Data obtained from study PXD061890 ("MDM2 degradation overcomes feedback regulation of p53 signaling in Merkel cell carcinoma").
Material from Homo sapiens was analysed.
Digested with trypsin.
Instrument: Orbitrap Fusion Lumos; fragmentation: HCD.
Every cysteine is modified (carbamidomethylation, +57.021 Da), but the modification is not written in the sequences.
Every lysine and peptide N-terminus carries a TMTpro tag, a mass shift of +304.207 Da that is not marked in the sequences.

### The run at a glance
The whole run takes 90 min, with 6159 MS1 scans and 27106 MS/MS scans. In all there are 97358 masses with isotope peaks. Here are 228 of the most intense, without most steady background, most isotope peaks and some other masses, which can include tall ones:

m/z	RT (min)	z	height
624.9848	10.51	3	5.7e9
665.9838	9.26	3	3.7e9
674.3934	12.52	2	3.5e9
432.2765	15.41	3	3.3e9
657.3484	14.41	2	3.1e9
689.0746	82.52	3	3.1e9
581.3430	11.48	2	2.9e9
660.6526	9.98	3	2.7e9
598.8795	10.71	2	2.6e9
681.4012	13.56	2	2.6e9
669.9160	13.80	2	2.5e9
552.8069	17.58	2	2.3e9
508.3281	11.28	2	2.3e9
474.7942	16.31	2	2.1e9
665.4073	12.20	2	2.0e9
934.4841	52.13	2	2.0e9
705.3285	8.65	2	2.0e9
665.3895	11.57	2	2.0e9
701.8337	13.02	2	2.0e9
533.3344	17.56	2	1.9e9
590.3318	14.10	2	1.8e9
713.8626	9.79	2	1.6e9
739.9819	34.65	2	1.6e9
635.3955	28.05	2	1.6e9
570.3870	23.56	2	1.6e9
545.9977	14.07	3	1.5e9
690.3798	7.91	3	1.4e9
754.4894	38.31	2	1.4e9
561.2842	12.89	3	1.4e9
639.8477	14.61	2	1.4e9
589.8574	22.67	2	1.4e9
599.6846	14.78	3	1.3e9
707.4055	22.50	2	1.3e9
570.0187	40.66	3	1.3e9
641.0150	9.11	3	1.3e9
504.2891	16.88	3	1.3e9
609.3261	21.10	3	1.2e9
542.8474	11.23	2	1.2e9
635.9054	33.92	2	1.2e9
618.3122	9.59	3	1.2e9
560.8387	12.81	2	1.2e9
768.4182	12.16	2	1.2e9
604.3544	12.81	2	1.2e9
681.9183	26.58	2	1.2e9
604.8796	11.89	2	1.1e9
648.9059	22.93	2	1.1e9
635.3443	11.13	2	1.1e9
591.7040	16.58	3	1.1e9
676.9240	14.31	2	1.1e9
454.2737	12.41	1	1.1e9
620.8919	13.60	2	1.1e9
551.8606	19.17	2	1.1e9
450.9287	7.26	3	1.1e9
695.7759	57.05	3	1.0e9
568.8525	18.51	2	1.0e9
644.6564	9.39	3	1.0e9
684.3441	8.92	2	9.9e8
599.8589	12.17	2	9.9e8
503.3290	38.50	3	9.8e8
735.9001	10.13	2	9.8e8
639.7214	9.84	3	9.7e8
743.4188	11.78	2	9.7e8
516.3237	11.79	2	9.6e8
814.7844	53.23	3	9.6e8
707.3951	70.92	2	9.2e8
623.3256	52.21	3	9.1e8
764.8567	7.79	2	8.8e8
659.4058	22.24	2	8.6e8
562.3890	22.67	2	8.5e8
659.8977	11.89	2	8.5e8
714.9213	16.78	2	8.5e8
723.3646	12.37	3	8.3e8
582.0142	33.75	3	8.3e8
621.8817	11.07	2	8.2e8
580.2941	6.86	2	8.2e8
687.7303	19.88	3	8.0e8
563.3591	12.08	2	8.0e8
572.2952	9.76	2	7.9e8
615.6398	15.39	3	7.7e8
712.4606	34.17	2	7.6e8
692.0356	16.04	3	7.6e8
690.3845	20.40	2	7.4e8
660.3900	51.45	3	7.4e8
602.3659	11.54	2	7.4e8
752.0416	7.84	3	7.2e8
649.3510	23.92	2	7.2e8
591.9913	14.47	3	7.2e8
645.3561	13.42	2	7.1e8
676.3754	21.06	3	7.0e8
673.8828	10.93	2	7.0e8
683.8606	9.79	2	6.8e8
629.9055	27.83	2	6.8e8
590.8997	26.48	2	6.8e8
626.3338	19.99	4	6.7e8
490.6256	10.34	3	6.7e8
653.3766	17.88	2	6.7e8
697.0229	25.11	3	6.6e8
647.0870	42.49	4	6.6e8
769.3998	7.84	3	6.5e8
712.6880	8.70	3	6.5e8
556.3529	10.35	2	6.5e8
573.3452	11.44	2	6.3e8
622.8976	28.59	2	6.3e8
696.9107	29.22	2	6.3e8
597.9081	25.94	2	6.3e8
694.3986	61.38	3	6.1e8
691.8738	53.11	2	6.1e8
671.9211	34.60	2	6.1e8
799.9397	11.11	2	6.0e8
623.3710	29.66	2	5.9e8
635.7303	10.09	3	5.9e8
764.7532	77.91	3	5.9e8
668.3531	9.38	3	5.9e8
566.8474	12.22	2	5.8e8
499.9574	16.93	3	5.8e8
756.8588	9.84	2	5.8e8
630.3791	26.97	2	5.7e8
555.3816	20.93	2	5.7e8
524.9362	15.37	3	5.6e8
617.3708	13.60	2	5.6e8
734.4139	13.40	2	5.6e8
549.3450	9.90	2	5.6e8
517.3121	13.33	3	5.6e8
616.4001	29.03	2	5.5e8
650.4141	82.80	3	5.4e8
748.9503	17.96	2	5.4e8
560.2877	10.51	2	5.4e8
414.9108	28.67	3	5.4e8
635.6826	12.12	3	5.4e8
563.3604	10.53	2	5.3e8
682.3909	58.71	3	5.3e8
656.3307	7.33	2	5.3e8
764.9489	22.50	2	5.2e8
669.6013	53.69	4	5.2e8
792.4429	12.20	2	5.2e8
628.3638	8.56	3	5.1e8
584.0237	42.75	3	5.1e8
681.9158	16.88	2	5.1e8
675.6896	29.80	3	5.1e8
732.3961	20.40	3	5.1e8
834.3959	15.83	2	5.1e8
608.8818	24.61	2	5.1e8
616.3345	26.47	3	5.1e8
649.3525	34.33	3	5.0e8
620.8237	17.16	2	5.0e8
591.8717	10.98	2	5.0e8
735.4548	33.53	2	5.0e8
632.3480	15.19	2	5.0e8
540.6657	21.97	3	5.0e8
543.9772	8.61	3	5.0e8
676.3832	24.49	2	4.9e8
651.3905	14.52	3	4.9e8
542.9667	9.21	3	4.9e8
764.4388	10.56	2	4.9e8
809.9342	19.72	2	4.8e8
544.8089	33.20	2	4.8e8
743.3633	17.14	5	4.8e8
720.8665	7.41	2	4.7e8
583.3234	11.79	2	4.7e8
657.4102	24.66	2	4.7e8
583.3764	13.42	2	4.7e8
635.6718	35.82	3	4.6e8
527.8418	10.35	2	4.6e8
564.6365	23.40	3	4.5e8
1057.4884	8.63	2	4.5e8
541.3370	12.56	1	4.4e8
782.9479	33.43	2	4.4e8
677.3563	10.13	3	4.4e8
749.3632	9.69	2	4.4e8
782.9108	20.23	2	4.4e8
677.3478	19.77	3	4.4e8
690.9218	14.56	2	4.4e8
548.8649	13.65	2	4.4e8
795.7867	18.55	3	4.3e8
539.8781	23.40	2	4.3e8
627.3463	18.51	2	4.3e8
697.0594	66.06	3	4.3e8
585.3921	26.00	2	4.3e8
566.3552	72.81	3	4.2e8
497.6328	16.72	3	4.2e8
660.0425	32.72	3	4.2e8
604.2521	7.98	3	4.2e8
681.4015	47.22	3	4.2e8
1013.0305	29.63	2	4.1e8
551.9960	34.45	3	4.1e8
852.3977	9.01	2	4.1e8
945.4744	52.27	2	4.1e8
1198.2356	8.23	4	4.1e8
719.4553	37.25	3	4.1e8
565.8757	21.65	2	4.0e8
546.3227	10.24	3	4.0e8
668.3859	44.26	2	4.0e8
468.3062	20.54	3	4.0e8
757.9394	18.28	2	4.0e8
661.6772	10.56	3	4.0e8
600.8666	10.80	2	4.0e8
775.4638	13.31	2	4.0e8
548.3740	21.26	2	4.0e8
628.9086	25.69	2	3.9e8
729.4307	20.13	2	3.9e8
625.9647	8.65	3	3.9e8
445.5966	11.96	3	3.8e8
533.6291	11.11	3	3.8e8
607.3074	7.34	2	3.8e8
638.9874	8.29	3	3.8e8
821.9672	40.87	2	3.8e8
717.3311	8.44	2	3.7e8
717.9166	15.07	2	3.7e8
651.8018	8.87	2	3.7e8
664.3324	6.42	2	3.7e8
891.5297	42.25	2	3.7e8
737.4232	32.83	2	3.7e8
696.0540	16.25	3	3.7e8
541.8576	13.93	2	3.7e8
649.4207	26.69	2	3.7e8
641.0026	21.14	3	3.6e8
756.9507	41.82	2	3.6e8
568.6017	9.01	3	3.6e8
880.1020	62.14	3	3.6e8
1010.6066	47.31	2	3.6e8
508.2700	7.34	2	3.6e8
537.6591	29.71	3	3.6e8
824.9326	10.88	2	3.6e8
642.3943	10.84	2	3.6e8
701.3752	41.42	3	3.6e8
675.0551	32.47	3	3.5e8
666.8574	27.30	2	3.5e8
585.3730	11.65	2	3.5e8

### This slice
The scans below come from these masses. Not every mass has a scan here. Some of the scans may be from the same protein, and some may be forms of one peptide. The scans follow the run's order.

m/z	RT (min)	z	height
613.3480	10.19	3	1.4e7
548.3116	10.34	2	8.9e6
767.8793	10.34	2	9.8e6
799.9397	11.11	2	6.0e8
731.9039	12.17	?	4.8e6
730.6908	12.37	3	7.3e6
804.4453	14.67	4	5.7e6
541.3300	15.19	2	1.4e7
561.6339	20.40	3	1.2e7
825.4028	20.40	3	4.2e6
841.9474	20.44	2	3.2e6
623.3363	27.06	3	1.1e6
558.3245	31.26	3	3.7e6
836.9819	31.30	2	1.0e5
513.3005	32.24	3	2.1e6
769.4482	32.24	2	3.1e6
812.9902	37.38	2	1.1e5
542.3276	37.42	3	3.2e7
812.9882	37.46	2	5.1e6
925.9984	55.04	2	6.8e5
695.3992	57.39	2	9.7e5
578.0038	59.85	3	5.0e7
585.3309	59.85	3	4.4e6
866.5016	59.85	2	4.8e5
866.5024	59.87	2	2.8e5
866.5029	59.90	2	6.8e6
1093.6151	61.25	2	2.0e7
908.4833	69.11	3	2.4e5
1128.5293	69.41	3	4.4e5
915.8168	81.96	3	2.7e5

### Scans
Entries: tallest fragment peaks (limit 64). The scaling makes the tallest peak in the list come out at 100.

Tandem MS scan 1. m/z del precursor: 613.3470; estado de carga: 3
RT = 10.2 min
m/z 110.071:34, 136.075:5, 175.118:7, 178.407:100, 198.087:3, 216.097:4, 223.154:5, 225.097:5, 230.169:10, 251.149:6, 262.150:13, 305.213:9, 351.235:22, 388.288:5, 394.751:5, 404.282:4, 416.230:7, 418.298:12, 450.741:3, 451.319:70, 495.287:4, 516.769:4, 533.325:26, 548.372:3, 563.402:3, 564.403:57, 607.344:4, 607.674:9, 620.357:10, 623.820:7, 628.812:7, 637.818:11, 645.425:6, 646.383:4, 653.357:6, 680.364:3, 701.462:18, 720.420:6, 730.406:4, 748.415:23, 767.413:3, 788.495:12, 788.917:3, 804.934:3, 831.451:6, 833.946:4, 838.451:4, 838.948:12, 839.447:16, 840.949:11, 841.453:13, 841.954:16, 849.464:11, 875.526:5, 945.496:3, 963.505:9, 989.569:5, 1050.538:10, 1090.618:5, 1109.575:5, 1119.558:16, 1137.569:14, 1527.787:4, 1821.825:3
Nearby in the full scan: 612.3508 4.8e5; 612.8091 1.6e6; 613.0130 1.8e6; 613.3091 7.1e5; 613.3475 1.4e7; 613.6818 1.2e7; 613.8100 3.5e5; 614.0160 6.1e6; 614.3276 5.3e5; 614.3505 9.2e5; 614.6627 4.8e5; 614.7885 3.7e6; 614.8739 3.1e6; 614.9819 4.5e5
Interpreted peaks: 451.32 (y1) | 564.40 (y2) | 701.46 (y3) | 351.24 (y3++) | 788.50 (y4) | 394.75 (y4++) | 875.53 (y5) | 989.57 (y6) | 495.29 (y6++) | 1090.62 (y7) | 653.36 (y9++) | 418.30 (b1) | 533.33 (b2) | 620.36 (b3) | 748.42 (b4) | 849.46 (b5) | 963.51 (b6) | 1050.54 (b7) | 1137.57 (b8) | 637.82 (b9++) | 730.41 (b4-H2O) | 831.45 (b5-H2O) | 945.50 (b6-H2O) | 1119.56 (b8-H2O) | 628.81 (b9-H2O++) | 720.42 (a4) | 1109.58 (a8) | 607.34 (precursor-H2O+++) | 607.67 (precursor-NH3+++) | 198.09 (int(SQ-H2O)) | 216.10 (int(SQ)) | 223.15 (int(HL-CO)) | 225.10 (int(SH)) | 251.15 (int(HL)) | 110.07 (imm H) | 305.21 (cleaved tag)
Match: IDSQTNSSHLK [0.99]

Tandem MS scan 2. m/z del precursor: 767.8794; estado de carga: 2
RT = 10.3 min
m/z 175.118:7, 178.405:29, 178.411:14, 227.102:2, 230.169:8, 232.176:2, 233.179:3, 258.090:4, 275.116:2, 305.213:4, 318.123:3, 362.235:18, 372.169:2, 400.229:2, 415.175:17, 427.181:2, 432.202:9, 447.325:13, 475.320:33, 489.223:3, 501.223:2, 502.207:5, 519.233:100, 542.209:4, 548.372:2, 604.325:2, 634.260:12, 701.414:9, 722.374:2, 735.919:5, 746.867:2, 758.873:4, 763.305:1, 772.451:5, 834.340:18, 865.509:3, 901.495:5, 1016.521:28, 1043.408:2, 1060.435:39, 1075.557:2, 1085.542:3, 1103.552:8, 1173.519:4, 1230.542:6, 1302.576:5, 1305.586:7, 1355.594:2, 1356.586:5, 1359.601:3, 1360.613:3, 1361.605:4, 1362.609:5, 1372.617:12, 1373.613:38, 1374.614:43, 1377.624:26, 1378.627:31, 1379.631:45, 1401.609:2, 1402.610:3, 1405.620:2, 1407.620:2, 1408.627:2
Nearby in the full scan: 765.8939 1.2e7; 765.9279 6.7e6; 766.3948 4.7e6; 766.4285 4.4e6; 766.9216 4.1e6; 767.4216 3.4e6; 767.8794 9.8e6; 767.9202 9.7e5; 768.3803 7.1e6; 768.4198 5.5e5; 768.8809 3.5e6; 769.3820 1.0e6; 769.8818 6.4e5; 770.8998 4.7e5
Interpreted peaks: 175.12 (y1) | 432.20 (y3) | 519.23 (y4) | 634.26 (y5) | 763.31 (y6) | 834.34 (y7) | 1060.44 (y9) | 1173.52 (y10) | 362.24 (b1) | 475.32 (b2) | 701.41 (b4) | 772.45 (b5) | 901.50 (b6) | 1016.52 (b7) | 1103.55 (b8) | 318.12 (y2-NH3) | 415.18 (y3-NH3) | 501.22 (y4-H2O) | 502.21 (y4-NH3) | 1043.41 (y9-NH3) | 1085.54 (b8-H2O) | 447.33 (a2) | 1075.56 (a8) | 758.87 (precursor-H2O++) | 227.10 (int(PE)) | 258.09 (int(PC)) | 427.18 (int(PEAE)) | 542.21 (int(PEAED)) | 305.21 (cleaved tag)
Match: GLPEAEDSPCR [0.99]

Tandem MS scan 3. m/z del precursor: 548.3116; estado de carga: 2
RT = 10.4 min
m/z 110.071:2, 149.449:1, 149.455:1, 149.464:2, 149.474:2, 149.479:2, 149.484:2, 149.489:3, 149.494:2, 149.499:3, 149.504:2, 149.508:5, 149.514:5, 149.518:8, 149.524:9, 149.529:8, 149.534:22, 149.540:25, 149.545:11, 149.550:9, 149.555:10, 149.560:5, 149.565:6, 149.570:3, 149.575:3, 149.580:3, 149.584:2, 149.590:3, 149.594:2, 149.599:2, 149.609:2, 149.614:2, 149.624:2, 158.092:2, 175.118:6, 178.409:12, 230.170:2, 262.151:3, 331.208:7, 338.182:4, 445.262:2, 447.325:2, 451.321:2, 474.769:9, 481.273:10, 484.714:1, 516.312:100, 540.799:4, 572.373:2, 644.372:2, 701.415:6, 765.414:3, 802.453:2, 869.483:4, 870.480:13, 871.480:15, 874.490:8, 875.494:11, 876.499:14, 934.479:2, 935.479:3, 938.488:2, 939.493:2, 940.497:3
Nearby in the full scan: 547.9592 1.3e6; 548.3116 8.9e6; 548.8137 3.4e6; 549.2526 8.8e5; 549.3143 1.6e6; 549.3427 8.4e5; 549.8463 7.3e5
Interpreted peaks: 175.12 (y1) | 331.21 (y3) | 644.37 (y6) | 765.41 (b4) | 158.09 (y1-NH3) | 572.37 (b3-CH4SO) | 701.42 (b4-CH4SO) | 516.31 (precursor-CH4SO++)
Match: M(ox)LAEVGR [0.90]

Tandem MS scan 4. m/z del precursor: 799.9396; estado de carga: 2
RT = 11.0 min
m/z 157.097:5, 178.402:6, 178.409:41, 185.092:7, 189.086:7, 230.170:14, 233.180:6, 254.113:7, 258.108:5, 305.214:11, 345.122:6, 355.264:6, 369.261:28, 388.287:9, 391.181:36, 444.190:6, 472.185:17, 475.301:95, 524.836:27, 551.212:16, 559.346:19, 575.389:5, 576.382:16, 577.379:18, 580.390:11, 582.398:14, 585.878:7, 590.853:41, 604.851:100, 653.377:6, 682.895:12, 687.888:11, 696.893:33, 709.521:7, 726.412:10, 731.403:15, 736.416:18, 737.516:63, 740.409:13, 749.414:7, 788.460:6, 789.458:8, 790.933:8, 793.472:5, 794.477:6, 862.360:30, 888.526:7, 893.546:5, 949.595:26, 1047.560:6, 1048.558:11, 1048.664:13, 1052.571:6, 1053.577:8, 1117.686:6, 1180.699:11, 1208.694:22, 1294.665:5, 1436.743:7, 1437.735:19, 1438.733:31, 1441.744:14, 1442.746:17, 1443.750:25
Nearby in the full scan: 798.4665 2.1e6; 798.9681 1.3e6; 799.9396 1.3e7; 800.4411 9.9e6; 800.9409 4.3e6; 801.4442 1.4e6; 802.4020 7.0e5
Interpreted peaks: none made
Match: no reliable match

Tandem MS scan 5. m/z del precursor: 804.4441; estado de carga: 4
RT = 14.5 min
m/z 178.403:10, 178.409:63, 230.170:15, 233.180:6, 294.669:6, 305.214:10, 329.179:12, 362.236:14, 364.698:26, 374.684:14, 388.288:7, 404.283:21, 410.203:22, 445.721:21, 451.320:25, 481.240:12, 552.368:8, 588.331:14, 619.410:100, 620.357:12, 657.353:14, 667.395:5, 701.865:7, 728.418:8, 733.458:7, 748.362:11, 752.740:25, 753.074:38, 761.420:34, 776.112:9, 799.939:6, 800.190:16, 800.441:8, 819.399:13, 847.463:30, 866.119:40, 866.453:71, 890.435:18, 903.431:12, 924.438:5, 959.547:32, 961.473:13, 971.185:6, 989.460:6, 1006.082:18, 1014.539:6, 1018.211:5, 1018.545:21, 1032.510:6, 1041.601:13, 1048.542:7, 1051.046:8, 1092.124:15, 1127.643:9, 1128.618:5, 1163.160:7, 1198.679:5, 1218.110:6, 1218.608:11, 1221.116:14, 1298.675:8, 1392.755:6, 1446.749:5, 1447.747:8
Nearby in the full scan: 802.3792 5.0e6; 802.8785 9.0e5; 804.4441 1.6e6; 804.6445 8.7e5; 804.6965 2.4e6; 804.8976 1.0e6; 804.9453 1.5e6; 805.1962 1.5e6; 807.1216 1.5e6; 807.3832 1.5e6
Interpreted peaks: 451.32 (y1) | 619.41 (y3) | 959.55 (y7) | 761.42 (y12++) | 1006.08 (y14++) | 1041.60 (y15++) | 1092.12 (y16++) | 728.42 (y16+++) | 1127.64 (y17++) | 1163.16 (y18++) | 1198.68 (y19++) | 362.24 (b1) | 588.33 (b3) | 748.36 (b4) | 819.40 (b5) | 890.44 (b6) | 961.47 (b7) | 1032.51 (b8) | 847.46 (b12++) | 752.74 (b17+++) | 1298.68 (b21++) | 866.12 (b21+++) | 799.94 (precursor-H2O++++) | 800.19 (precursor-NH3++++) | 305.21 (cleaved tag) | 753.07 (b17+++ 13C) | 800.44 (precursor-NH3++++ 13C) | 866.45 (b21+++ 13C)
Match: GPECAAAATAGKPPRPDGPADPAK [0.99]

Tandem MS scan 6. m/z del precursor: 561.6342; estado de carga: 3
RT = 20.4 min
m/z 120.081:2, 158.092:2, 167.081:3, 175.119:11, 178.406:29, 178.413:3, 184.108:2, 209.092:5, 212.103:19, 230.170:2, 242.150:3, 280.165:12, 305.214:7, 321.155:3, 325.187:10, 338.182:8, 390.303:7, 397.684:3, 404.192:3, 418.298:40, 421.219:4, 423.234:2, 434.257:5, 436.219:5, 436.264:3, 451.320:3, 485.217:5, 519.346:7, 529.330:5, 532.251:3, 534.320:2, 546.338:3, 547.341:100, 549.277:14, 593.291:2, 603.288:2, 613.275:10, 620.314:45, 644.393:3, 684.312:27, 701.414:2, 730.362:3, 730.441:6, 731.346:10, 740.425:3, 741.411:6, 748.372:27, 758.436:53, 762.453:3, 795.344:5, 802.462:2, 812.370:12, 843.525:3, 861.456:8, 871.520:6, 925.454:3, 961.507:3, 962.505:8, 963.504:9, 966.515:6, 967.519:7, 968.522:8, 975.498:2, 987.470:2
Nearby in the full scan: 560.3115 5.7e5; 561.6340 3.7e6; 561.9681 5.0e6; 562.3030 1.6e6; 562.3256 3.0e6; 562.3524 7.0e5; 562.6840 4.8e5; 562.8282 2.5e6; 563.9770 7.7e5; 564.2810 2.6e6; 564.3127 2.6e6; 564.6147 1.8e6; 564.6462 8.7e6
Interpreted peaks: 175.12 (y1) | 338.18 (y2) | 485.22 (y3) | 613.28 (y4) | 684.31 (y5) | 812.37 (y6) | 925.45 (y7) | 418.30 (b1) | 547.34 (b2) | 644.39 (b3) | 758.44 (b4) | 871.52 (b5) | 158.09 (y1-NH3) | 321.16 (y2-NH3) | 421.22 (y3-CH4SO) | 549.28 (y4-CH4SO) | 620.31 (y5-CH4SO) | 748.37 (y6-CH4SO) | 795.34 (y6-NH3) | 861.46 (y7-CH4SO) | 975.50 (y8-CH4SO) | 529.33 (b2-H2O) | 740.43 (b4-H2O) | 741.41 (b4-NH3) | 390.30 (a1) | 519.35 (a2) | 730.44 (a4) | 843.53 (a5) | 184.11 (int(PN-CO)) | 212.10 (int(PN)) | 242.15 (int(LQ)) | 325.19 (int(PNL)) | 305.21 (cleaved tag)
Match: LEPNLQAQM(ox)YR [0.99]

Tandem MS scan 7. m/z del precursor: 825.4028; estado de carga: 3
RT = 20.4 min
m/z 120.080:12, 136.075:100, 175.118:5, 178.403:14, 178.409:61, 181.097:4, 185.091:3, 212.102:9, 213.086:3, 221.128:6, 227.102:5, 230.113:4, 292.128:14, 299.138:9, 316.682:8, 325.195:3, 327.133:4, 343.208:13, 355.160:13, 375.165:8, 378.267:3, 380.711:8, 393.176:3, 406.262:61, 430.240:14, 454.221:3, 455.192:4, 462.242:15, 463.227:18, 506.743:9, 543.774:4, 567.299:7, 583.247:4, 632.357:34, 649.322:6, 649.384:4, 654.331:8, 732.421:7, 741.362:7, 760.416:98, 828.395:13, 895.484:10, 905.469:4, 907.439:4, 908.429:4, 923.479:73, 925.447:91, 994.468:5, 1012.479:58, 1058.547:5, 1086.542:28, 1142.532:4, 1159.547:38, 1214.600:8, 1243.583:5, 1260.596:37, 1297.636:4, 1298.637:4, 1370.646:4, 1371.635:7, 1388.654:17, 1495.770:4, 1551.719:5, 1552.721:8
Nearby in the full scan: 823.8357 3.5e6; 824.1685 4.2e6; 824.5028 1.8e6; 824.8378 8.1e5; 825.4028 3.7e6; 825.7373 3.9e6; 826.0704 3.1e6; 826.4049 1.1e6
Interpreted peaks: 175.12 (y1) | 343.21 (y3) | 430.24 (y4) | 567.30 (y5) | 654.33 (y6) | 741.36 (y7) | 828.40 (y8) | 925.45 (y9) | 463.23 (y9++) | 1012.48 (y10) | 506.74 (y10++) | 1159.55 (y11) | 1260.60 (y12) | 1388.65 (y13) | 1551.72 (y14) | 406.26 (b1) | 632.36 (b3) | 760.42 (b4) | 923.48 (b5) | 1086.54 (b6) | 1214.60 (b7) | 325.20 (y3-H2O) | 907.44 (y9-H2O) | 908.43 (y9-NH3) | 454.22 (y9-H2O++) | 994.47 (y10-H2O) | 1142.53 (y11-NH3) | 1370.65 (y13-H2O) | 1371.64 (y13-NH3) | 905.47 (b5-H2O) | 1297.64 (b8-H2O) | 378.27 (a1) | 732.42 (a4) | 895.48 (a5) | 1058.55 (a6) | 185.09 (int(SP)) | 212.10 (int(QT-H2O)) | 227.10 (int(PE)) | 230.11 (int(QT)) | 292.13 (int(QY)) | 299.14 (int(YY-CO)) | 327.13 (int(YY)) | 355.16 (int(PEQ)) | 375.17 (int(YQT-H2O)) | 393.18 (int(YQT)) | 455.19 (int(QYY)) | 583.25 (int(QYYQ)) | 120.08 (imm F) | 136.08 (imm Y) | 1298.64 (b8-H2O 13C) | 1552.72 (y14 13C)
Match: TPEQYYQTFSPSSSHSPAR [0.99]

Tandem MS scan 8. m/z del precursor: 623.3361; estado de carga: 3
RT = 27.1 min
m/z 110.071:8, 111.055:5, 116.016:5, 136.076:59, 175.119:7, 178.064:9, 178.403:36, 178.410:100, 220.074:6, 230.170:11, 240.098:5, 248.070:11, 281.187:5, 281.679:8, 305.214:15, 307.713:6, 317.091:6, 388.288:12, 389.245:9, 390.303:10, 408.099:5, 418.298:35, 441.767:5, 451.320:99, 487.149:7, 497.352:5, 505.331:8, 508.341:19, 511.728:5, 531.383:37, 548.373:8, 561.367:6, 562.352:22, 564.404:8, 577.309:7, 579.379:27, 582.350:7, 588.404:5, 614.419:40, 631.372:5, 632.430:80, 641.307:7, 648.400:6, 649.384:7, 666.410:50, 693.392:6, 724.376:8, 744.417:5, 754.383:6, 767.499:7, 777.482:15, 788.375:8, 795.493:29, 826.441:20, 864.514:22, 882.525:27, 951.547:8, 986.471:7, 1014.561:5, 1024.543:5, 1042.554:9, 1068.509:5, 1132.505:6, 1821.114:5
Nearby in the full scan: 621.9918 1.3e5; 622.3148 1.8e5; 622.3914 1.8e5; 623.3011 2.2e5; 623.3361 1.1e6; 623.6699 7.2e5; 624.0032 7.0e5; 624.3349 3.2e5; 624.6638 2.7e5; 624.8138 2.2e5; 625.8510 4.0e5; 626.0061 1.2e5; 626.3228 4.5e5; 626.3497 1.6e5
Interpreted peaks: 451.32 (y1) | 579.38 (y2) | 666.41 (y3) | 826.44 (y4) | 986.47 (y5) | 418.30 (b1) | 531.38 (b2) | 632.43 (b3) | 795.49 (b4) | 882.53 (b5) | 1042.55 (b6) | 561.37 (y2-H2O) | 562.35 (y2-NH3) | 281.68 (y2-NH3++) | 648.40 (y3-H2O) | 649.38 (y3-NH3) | 614.42 (b3-H2O) | 777.48 (b4-H2O) | 864.51 (b5-H2O) | 1024.54 (b6-H2O) | 390.30 (a1) | 767.50 (a4) | 1014.56 (a6) | 220.07 (int(SC-CO)) | 248.07 (int(SC)) | 408.10 (int(SCC)) | 136.08 (imm Y) | 305.21 (cleaved tag)
Match: ILTYSCCSQK [0.99]

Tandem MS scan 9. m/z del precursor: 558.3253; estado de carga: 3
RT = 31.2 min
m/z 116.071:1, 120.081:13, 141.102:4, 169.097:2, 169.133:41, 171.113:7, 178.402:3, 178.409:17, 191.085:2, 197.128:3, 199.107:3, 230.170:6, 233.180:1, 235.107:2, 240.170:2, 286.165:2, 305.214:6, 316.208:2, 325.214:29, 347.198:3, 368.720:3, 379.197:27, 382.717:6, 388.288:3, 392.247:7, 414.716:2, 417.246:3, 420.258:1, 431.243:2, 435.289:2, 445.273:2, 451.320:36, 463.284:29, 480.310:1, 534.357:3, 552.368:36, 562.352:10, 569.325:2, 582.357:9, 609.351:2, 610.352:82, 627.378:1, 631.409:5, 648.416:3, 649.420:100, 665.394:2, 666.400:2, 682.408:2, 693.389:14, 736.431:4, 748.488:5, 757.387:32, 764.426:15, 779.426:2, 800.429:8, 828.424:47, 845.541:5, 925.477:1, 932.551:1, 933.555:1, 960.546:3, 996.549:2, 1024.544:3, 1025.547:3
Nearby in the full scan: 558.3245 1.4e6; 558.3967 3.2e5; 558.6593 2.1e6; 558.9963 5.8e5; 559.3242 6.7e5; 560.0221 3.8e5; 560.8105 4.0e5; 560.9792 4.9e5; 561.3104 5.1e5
Interpreted peaks: 451.32 (y1) | 552.37 (y2) | 649.42 (y3) | 325.21 (y3++) | 748.49 (y4) | 845.54 (y5) | 392.25 (b1) | 463.28 (b2) | 610.35 (b3) | 757.39 (b4) | 828.42 (b5) | 925.48 (b6) | 1024.54 (b7) | 534.36 (y2-H2O) | 631.41 (y3-H2O) | 316.21 (y3-H2O++) | 445.27 (b2-H2O) | 693.39 (b4-CH4SO) | 764.43 (b5-CH4SO) | 960.55 (b7-CH4SO) | 435.29 (a2) | 582.36 (a3) | 800.43 (a5) | 996.55 (a7) | 141.10 (int(AP-CO)) | 169.10 (int(AP)) | 169.13 (int(PV-CO)) | 171.11 (int(PT-CO)) | 197.13 (int(PV)) | 199.11 (int(PT)) | 120.08 (imm F) | 305.21 (cleaved tag) | 1025.55 (b7 13C)
Match: SAFM(ox)APVPTK [0.99]

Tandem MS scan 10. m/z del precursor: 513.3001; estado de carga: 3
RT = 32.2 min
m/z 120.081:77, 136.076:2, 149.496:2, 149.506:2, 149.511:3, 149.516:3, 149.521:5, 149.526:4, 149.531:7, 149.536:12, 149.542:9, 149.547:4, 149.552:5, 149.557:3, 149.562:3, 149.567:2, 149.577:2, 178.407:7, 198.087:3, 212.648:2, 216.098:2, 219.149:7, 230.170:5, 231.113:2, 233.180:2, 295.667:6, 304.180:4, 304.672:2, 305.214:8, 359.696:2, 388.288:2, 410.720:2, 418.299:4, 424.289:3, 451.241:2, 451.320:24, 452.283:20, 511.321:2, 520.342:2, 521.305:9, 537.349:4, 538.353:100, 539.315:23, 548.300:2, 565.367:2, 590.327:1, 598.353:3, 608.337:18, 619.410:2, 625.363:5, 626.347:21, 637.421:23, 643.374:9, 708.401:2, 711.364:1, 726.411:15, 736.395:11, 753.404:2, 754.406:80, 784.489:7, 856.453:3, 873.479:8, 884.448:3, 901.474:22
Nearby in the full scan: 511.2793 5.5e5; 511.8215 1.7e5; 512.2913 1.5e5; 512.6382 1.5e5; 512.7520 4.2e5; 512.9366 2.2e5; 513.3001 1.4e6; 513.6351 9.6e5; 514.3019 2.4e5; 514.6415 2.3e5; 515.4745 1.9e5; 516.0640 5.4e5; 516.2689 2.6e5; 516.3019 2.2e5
Interpreted peaks: 451.32 (y1) | 538.35 (y2) | 637.42 (y3) | 784.49 (y4) | 452.28 (b1) | 539.32 (b2) | 626.35 (b3) | 754.41 (b4) | 901.47 (b5) | 520.34 (y2-H2O) | 619.41 (y3-H2O) | 521.31 (b2-H2O) | 608.34 (b3-H2O) | 736.40 (b4-H2O) | 884.45 (b5-NH3) | 424.29 (a1) | 511.32 (a2) | 598.35 (a3) | 726.41 (a4) | 873.48 (a5) | 198.09 (int(SQ-H2O)) | 216.10 (int(SQ)) | 120.08 (imm F) | 305.21 (cleaved tag)
Match: FSSQFVSK [0.99]

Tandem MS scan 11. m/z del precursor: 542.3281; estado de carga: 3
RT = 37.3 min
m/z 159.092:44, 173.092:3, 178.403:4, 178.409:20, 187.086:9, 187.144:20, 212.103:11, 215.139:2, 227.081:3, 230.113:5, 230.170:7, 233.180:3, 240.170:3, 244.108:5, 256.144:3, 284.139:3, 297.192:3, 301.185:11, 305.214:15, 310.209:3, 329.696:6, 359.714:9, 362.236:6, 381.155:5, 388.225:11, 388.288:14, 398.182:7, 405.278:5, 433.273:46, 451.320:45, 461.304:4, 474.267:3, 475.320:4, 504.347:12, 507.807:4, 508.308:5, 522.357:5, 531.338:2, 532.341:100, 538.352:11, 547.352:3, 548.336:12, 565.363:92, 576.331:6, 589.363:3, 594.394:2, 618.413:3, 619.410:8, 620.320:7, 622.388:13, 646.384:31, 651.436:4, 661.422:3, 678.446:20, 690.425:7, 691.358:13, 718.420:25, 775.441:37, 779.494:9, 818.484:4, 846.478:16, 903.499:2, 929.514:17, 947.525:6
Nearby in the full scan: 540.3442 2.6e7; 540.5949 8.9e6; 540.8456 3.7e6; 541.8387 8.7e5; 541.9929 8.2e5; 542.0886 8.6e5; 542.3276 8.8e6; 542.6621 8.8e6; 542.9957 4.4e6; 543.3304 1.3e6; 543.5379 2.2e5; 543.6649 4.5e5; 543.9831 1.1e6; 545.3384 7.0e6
Interpreted peaks: 451.32 (y1) | 565.36 (y2) | 678.45 (y3) | 779.49 (y4) | 362.24 (b1) | 433.27 (b2) | 532.34 (b3) | 718.42 (b4) | 775.44 (b5) | 846.48 (b6) | 947.53 (b7) | 547.35 (y2-H2O) | 548.34 (y2-NH3) | 661.42 (y3-NH3) | 929.51 (b7-H2O) | 405.28 (a2) | 504.35 (a3) | 690.43 (a4) | 818.48 (a6) | 173.09 (int(AT)) | 187.14 (int(TL-CO)) | 212.10 (int(GAT-H2O)) | 215.14 (int(TL)) | 230.11 (int(GAT)) | 244.11 (int(WG)) | 159.09 (imm W) | 305.21 (cleaved tag)
Match: GAVWGATLNK [0.99]

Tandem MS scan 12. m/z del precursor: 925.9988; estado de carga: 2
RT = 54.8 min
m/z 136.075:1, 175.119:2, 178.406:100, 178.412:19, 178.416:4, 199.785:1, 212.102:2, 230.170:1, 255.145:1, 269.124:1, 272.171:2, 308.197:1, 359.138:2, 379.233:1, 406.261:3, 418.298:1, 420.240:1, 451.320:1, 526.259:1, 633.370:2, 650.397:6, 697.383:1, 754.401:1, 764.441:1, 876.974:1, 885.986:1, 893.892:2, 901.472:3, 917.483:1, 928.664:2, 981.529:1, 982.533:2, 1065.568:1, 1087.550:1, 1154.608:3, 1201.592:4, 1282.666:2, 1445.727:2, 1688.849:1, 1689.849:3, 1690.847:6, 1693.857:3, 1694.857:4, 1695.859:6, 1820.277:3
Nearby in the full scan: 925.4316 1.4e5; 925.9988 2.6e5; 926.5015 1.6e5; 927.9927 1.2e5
Interpreted peaks: 175.12 (y1) | 272.17 (y2) | 650.40 (y6) | 764.44 (y7) | 1154.61 (y10) | 1282.67 (y11) | 1445.73 (y12) | 406.26 (b1) | 697.38 (b3) | 754.40 (b4) | 901.47 (b5) | 1087.55 (b6) | 1201.59 (b7) | 255.15 (y2-NH3) | 633.37 (y6-NH3) | 917.48 (precursor-NH3++) | 136.08 (imm Y)
Match: TYQGFWNPPLAPR [0.99]

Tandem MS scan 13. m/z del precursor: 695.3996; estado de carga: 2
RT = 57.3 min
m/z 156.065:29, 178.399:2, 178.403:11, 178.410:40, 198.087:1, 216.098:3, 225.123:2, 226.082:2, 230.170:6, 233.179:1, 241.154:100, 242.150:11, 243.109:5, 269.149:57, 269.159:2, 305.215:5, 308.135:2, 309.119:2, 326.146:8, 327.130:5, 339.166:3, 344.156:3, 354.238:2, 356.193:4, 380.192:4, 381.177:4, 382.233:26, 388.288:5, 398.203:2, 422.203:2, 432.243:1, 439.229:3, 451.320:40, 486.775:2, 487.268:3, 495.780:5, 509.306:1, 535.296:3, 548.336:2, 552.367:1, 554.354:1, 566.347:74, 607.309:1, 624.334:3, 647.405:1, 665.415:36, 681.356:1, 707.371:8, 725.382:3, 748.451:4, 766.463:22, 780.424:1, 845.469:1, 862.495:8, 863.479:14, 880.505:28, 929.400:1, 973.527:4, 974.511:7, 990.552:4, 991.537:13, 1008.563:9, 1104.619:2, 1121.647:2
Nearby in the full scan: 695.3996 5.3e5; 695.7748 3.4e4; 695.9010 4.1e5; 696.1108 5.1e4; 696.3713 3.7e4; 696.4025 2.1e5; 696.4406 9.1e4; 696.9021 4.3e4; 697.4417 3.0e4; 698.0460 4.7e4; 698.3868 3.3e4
Interpreted peaks: 451.32 (y1) | 566.35 (y2) | 665.42 (y3) | 766.46 (y4) | 624.33 (b3) | 725.38 (b4) | 548.34 (y2-H2O) | 647.41 (y3-H2O) | 748.45 (y4-H2O) | 707.37 (b4-H2O) | 305.22 (cleaved tag)
Match: ATM(ox)TVDK [0.95]

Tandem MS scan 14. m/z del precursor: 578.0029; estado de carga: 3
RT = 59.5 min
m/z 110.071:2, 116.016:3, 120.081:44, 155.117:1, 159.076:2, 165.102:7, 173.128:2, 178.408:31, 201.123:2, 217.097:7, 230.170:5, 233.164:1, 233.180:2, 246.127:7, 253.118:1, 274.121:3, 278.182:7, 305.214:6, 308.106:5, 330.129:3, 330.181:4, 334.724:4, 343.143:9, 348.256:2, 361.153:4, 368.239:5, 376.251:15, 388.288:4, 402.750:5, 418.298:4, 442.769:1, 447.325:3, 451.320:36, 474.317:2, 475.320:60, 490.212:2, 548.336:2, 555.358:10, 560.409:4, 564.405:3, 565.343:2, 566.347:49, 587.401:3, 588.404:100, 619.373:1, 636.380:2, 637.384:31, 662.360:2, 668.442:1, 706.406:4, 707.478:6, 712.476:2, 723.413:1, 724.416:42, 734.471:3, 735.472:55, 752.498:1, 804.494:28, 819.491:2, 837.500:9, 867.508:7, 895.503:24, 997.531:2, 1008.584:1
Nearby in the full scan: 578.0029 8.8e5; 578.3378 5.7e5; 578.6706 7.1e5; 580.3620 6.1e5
Interpreted peaks: 451.32 (y1) | 566.35 (y2) | 637.38 (y3) | 724.42 (y4) | 837.50 (y5) | 997.53 (y6) | 376.25 (b1) | 475.32 (b2) | 588.40 (b3) | 735.47 (b4) | 895.50 (b5) | 1008.58 (b6) | 548.34 (y2-H2O) | 619.37 (y3-H2O) | 706.41 (y4-H2O) | 819.49 (y5-H2O) | 348.26 (a1) | 447.33 (a2) | 560.41 (a3) | 707.48 (a4) | 867.51 (a5) | 159.08 (int(SA)) | 173.13 (int(LS-CO)) | 201.12 (int(LS)) | 246.13 (int(CL-CO)) | 274.12 (int(CL)) | 308.11 (int(FC)) | 343.14 (int(CLS-H2O)) | 361.15 (int(CLS)) | 120.08 (imm F) | 305.21 (cleaved tag)
Match: AVIFCLSADK [0.99]

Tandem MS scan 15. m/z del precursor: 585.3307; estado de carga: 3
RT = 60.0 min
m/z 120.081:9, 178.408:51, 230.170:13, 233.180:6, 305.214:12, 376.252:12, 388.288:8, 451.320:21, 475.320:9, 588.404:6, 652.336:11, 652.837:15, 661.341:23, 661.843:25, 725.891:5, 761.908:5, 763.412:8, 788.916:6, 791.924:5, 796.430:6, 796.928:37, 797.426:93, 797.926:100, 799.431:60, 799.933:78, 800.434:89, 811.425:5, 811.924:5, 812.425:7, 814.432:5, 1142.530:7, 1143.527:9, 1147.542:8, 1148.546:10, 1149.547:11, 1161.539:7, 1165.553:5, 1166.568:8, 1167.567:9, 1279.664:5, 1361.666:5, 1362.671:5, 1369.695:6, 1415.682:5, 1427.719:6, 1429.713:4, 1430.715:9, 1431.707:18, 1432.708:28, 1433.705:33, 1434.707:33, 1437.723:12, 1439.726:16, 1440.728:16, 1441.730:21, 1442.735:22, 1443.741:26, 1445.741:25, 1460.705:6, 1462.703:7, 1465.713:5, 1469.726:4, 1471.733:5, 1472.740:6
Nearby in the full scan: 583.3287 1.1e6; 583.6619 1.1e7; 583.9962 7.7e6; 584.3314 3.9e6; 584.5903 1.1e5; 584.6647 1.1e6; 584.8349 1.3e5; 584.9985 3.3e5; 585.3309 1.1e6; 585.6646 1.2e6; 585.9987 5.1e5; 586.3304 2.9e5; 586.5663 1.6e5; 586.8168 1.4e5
Interpreted peaks: none made
Match: not identified

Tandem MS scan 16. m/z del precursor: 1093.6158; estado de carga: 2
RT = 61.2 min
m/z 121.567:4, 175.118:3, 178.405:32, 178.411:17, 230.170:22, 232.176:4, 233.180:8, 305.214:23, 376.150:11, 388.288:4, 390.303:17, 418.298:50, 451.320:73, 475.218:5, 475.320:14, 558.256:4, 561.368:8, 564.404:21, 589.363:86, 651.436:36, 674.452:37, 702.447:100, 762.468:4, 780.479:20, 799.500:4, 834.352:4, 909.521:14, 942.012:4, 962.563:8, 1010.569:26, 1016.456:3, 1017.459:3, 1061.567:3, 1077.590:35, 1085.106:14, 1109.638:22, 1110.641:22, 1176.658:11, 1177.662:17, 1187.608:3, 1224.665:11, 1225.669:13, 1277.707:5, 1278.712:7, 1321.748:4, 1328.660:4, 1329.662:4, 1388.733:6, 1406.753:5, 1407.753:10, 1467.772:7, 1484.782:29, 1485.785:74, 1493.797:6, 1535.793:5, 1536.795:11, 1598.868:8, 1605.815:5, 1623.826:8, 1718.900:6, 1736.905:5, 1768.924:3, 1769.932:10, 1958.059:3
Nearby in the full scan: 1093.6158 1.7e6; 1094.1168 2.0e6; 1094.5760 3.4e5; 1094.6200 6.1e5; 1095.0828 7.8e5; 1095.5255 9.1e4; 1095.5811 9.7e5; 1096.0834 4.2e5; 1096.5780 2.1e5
Interpreted peaks: 451.32 (y1) | 651.44 (y3) | 780.48 (y4) | 1109.64 (y7) | 1768.92 (y14) | 418.30 (b1) | 1077.59 (b8) | 1406.75 (b11) | 1535.79 (b12) | 762.47 (y4-H2O) | 1388.73 (b11-H2O) | 390.30 (a1) | 1085.11 (precursor-NH3++) | 305.21 (cleaved tag) | 1110.64 (y7 13C)
Match: LASM(ox)SPIGTDLETVK [0.90]

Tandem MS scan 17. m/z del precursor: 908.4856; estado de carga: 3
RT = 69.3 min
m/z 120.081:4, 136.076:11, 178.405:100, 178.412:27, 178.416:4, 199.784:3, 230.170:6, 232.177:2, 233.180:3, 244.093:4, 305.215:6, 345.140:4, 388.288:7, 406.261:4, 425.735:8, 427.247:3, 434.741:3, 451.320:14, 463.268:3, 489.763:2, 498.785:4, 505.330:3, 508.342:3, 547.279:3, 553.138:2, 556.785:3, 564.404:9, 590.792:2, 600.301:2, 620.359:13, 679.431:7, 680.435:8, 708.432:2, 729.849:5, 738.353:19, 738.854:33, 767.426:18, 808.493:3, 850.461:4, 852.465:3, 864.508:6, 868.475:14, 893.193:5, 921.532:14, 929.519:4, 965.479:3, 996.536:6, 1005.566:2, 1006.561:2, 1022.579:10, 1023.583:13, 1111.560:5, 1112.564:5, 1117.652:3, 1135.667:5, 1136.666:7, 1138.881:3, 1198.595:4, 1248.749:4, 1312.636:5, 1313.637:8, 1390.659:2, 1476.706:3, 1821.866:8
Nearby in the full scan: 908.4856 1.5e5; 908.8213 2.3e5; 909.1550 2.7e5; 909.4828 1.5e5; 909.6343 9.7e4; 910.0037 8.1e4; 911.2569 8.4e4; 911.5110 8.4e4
Interpreted peaks: 564.40 (y2) | 679.43 (y3) | 864.51 (y5) | 921.53 (y6) | 1022.58 (y7) | 1135.67 (y8) | 1248.75 (y9) | 406.26 (b1) | 505.33 (b2) | 620.36 (b3) | 767.43 (b4) | 868.48 (b5) | 996.54 (b6) | 1111.56 (b7) | 1198.60 (b8) | 1312.64 (b9) | 1117.65 (y8-H2O) | 850.46 (b5-H2O) | 345.14 (int(TQD)) | 120.08 (imm F) | 136.08 (imm Y) | 305.22 (cleaved tag) | 1112.56 (b7 13C) | 1136.67 (y8 13C) | 1313.64 (b9 13C)
Match: TVDFTQDSNYLLTGGQDKL [0.99]

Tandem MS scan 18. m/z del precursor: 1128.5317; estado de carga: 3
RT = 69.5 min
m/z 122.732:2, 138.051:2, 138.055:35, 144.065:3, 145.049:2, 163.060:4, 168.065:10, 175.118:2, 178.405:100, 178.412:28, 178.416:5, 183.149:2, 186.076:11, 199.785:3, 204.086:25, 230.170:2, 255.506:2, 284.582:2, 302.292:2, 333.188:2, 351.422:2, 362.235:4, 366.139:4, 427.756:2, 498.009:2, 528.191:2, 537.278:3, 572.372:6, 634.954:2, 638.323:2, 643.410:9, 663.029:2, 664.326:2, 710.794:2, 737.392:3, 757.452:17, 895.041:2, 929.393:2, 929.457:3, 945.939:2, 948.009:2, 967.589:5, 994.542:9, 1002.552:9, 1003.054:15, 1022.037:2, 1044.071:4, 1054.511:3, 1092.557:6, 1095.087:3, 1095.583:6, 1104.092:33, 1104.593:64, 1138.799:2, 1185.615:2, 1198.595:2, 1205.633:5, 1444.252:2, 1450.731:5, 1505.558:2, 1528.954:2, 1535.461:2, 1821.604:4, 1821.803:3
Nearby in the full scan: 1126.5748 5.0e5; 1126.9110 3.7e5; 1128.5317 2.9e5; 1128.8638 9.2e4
Interpreted peaks: 175.12 (y1) | 333.19 (y3) | 537.28 (y5) | 638.32 (y6) | 737.39 (y7) | 362.24 (b1) | 572.37 (b3) | 643.41 (b4) | 757.45 (b5) | 967.59 (b7) | 138.06 (oxonium HexNAc fragment) | 144.07 (oxonium HexNAc fragment) | 168.07 (oxonium HexNAc-2H2O) | 186.08 (oxonium HexNAc-H2O) | 204.09 (oxonium HexNAc) | 366.14 (oxonium HexHexNAc) | 528.19 (oxonium Hex2HexNAc) | 1002.55 (Y0++) | 1104.09 (Y1++) | 1205.63 (Y2++) | 1003.05 (Y0++ 13C) | 1104.59 (Y1++ 13C)
Match: GPLANPIWN(HexNAc2Hex6)VTGFTGR isolated at M+1 [0.90]

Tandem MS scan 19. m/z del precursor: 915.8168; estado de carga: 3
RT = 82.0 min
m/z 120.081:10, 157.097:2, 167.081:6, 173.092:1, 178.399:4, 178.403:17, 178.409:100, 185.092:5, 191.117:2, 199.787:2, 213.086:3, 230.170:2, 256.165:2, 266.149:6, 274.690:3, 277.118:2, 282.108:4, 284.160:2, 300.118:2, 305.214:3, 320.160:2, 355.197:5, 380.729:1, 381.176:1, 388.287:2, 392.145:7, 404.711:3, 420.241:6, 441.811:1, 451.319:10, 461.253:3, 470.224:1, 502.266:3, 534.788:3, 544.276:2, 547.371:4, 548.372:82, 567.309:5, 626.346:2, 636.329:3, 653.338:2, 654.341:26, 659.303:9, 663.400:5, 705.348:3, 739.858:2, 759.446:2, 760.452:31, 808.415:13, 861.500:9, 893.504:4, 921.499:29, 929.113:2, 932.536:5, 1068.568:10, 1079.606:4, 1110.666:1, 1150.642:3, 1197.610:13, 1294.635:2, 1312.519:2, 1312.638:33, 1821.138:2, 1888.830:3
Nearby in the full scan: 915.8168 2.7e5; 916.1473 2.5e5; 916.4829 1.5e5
Interpreted peaks: 451.32 (y1) | 548.37 (y2) | 274.69 (y2++) | 663.40 (y3) | 760.45 (y4) | 380.73 (y4++) | 861.50 (y5) | 932.54 (y6) | 1079.61 (y7) | 1150.64 (y8) | 420.24 (b1) | 567.31 (b2) | 654.34 (b3) | 808.42 (b5) | 921.50 (b6) | 1068.57 (b7) | 1197.61 (b8) | 1312.64 (b9) | 636.33 (b3-H2O) | 1294.64 (b9-H2O) | 626.35 (a3) | 893.50 (a6) | 157.10 (int(SP-CO)) | 167.08 (int(SP-H2O)) | 173.09 (int(AT)) | 185.09 (int(SP)) | 213.09 (int(DP)) | 266.15 (int(PSV-H2O)) | 277.12 (int(FE)) | 282.11 (int(DPS-H2O)) | 284.16 (int(PSV)) | 300.12 (int(DPS)) | 320.16 (int(FAT)) | 355.20 (int(SPGL)) | 392.15 (int(FED)) | 502.27 (int(PSVAF)) | 544.28 (int(PGLFE)) | 659.30 (int(PGLFED)) | 120.08 (imm F) | 305.21 (cleaved tag)
Match: DFSPGLFEDPSVAFATPDPK [0.99]

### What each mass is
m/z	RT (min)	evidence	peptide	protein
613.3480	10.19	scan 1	IDSQTNSSHLK	PTPRK
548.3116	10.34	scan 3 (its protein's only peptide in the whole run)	M(ox)LAEVGR	METTL13 (rests on one peptide)
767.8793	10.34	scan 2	GLPEAEDSPCR	RAI1
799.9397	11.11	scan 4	not assigned	-
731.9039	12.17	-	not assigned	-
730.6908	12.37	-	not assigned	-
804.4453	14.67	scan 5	GPECAAAATAGKPPRPDGPADPAK	RAI1
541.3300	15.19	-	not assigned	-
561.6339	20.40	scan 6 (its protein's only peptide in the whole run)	LEPNLQAQM(ox)YR	AP2A2 (rests on one peptide)
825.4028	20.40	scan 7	TPEQYYQTFSPSSSHSPAR	RAI1
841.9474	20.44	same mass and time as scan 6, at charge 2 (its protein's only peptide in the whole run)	LEPNLQAQM(ox)YR	AP2A2 (rests on one peptide)
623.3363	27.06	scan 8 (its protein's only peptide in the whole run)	ILTYSCCSQK	SLC15A4 (rests on one peptide)
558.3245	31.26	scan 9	SAFM(ox)APVPTK	RAI1
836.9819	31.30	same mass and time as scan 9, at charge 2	SAFM(ox)APVPTK	RAI1
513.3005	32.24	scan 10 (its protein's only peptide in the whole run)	FSSQFVSK	SUN1 (rests on one peptide)
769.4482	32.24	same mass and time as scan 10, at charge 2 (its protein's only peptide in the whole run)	FSSQFVSK	SUN1 (rests on one peptide)
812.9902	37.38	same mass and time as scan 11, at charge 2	GAVWGATLNK	STRAP
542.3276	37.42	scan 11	GAVWGATLNK	STRAP
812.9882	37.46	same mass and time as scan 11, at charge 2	GAVWGATLNK	STRAP
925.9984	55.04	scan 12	TYQGFWNPPLAPR	PTPRK
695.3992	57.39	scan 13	ATM(ox)TVDK	-
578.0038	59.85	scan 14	AVIFCLSADK	DSTN
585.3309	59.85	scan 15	not assigned	-
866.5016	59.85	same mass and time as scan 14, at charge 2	AVIFCLSADK	DSTN
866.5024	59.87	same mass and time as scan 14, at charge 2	AVIFCLSADK	DSTN
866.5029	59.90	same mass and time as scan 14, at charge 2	AVIFCLSADK	DSTN
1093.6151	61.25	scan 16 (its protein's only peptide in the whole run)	LASM(ox)SPIGTDLETVK	DST (rests on one peptide)
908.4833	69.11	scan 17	TVDFTQDSNYLLTGGQDKL	STRAP
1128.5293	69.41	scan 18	GPLANPIWN(HexNAc2Hex6)VTGFTGR isolated at M+1	PTPRK
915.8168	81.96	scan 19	DFSPGLFEDPSVAFATPDPK	RAI1

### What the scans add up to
- Scans 1, 12 and 18: 3 peptides of Receptor-type tyrosine-protein phosphatase kappa (PTPRK, Q15262). These scans cover residues 132-147, 692-704 and 1164-1174 of its 1439 residues.
- Scans 2, 5, 7, 9 and 19: 5 peptides of Retinoic acid-induced protein 1 (RAI1, Q7Z5J4). These scans cover residues 330-348, 681-700, 1006-1016, 1226-1235 and 1742-1765 of its 1906 residues.
- Scans 11 and 17: 2 peptides of Serine-threonine kinase receptor-associated protein (STRAP, Q9Y3F4). These scans cover residues 60-69 and 105-123 of its 350 residues.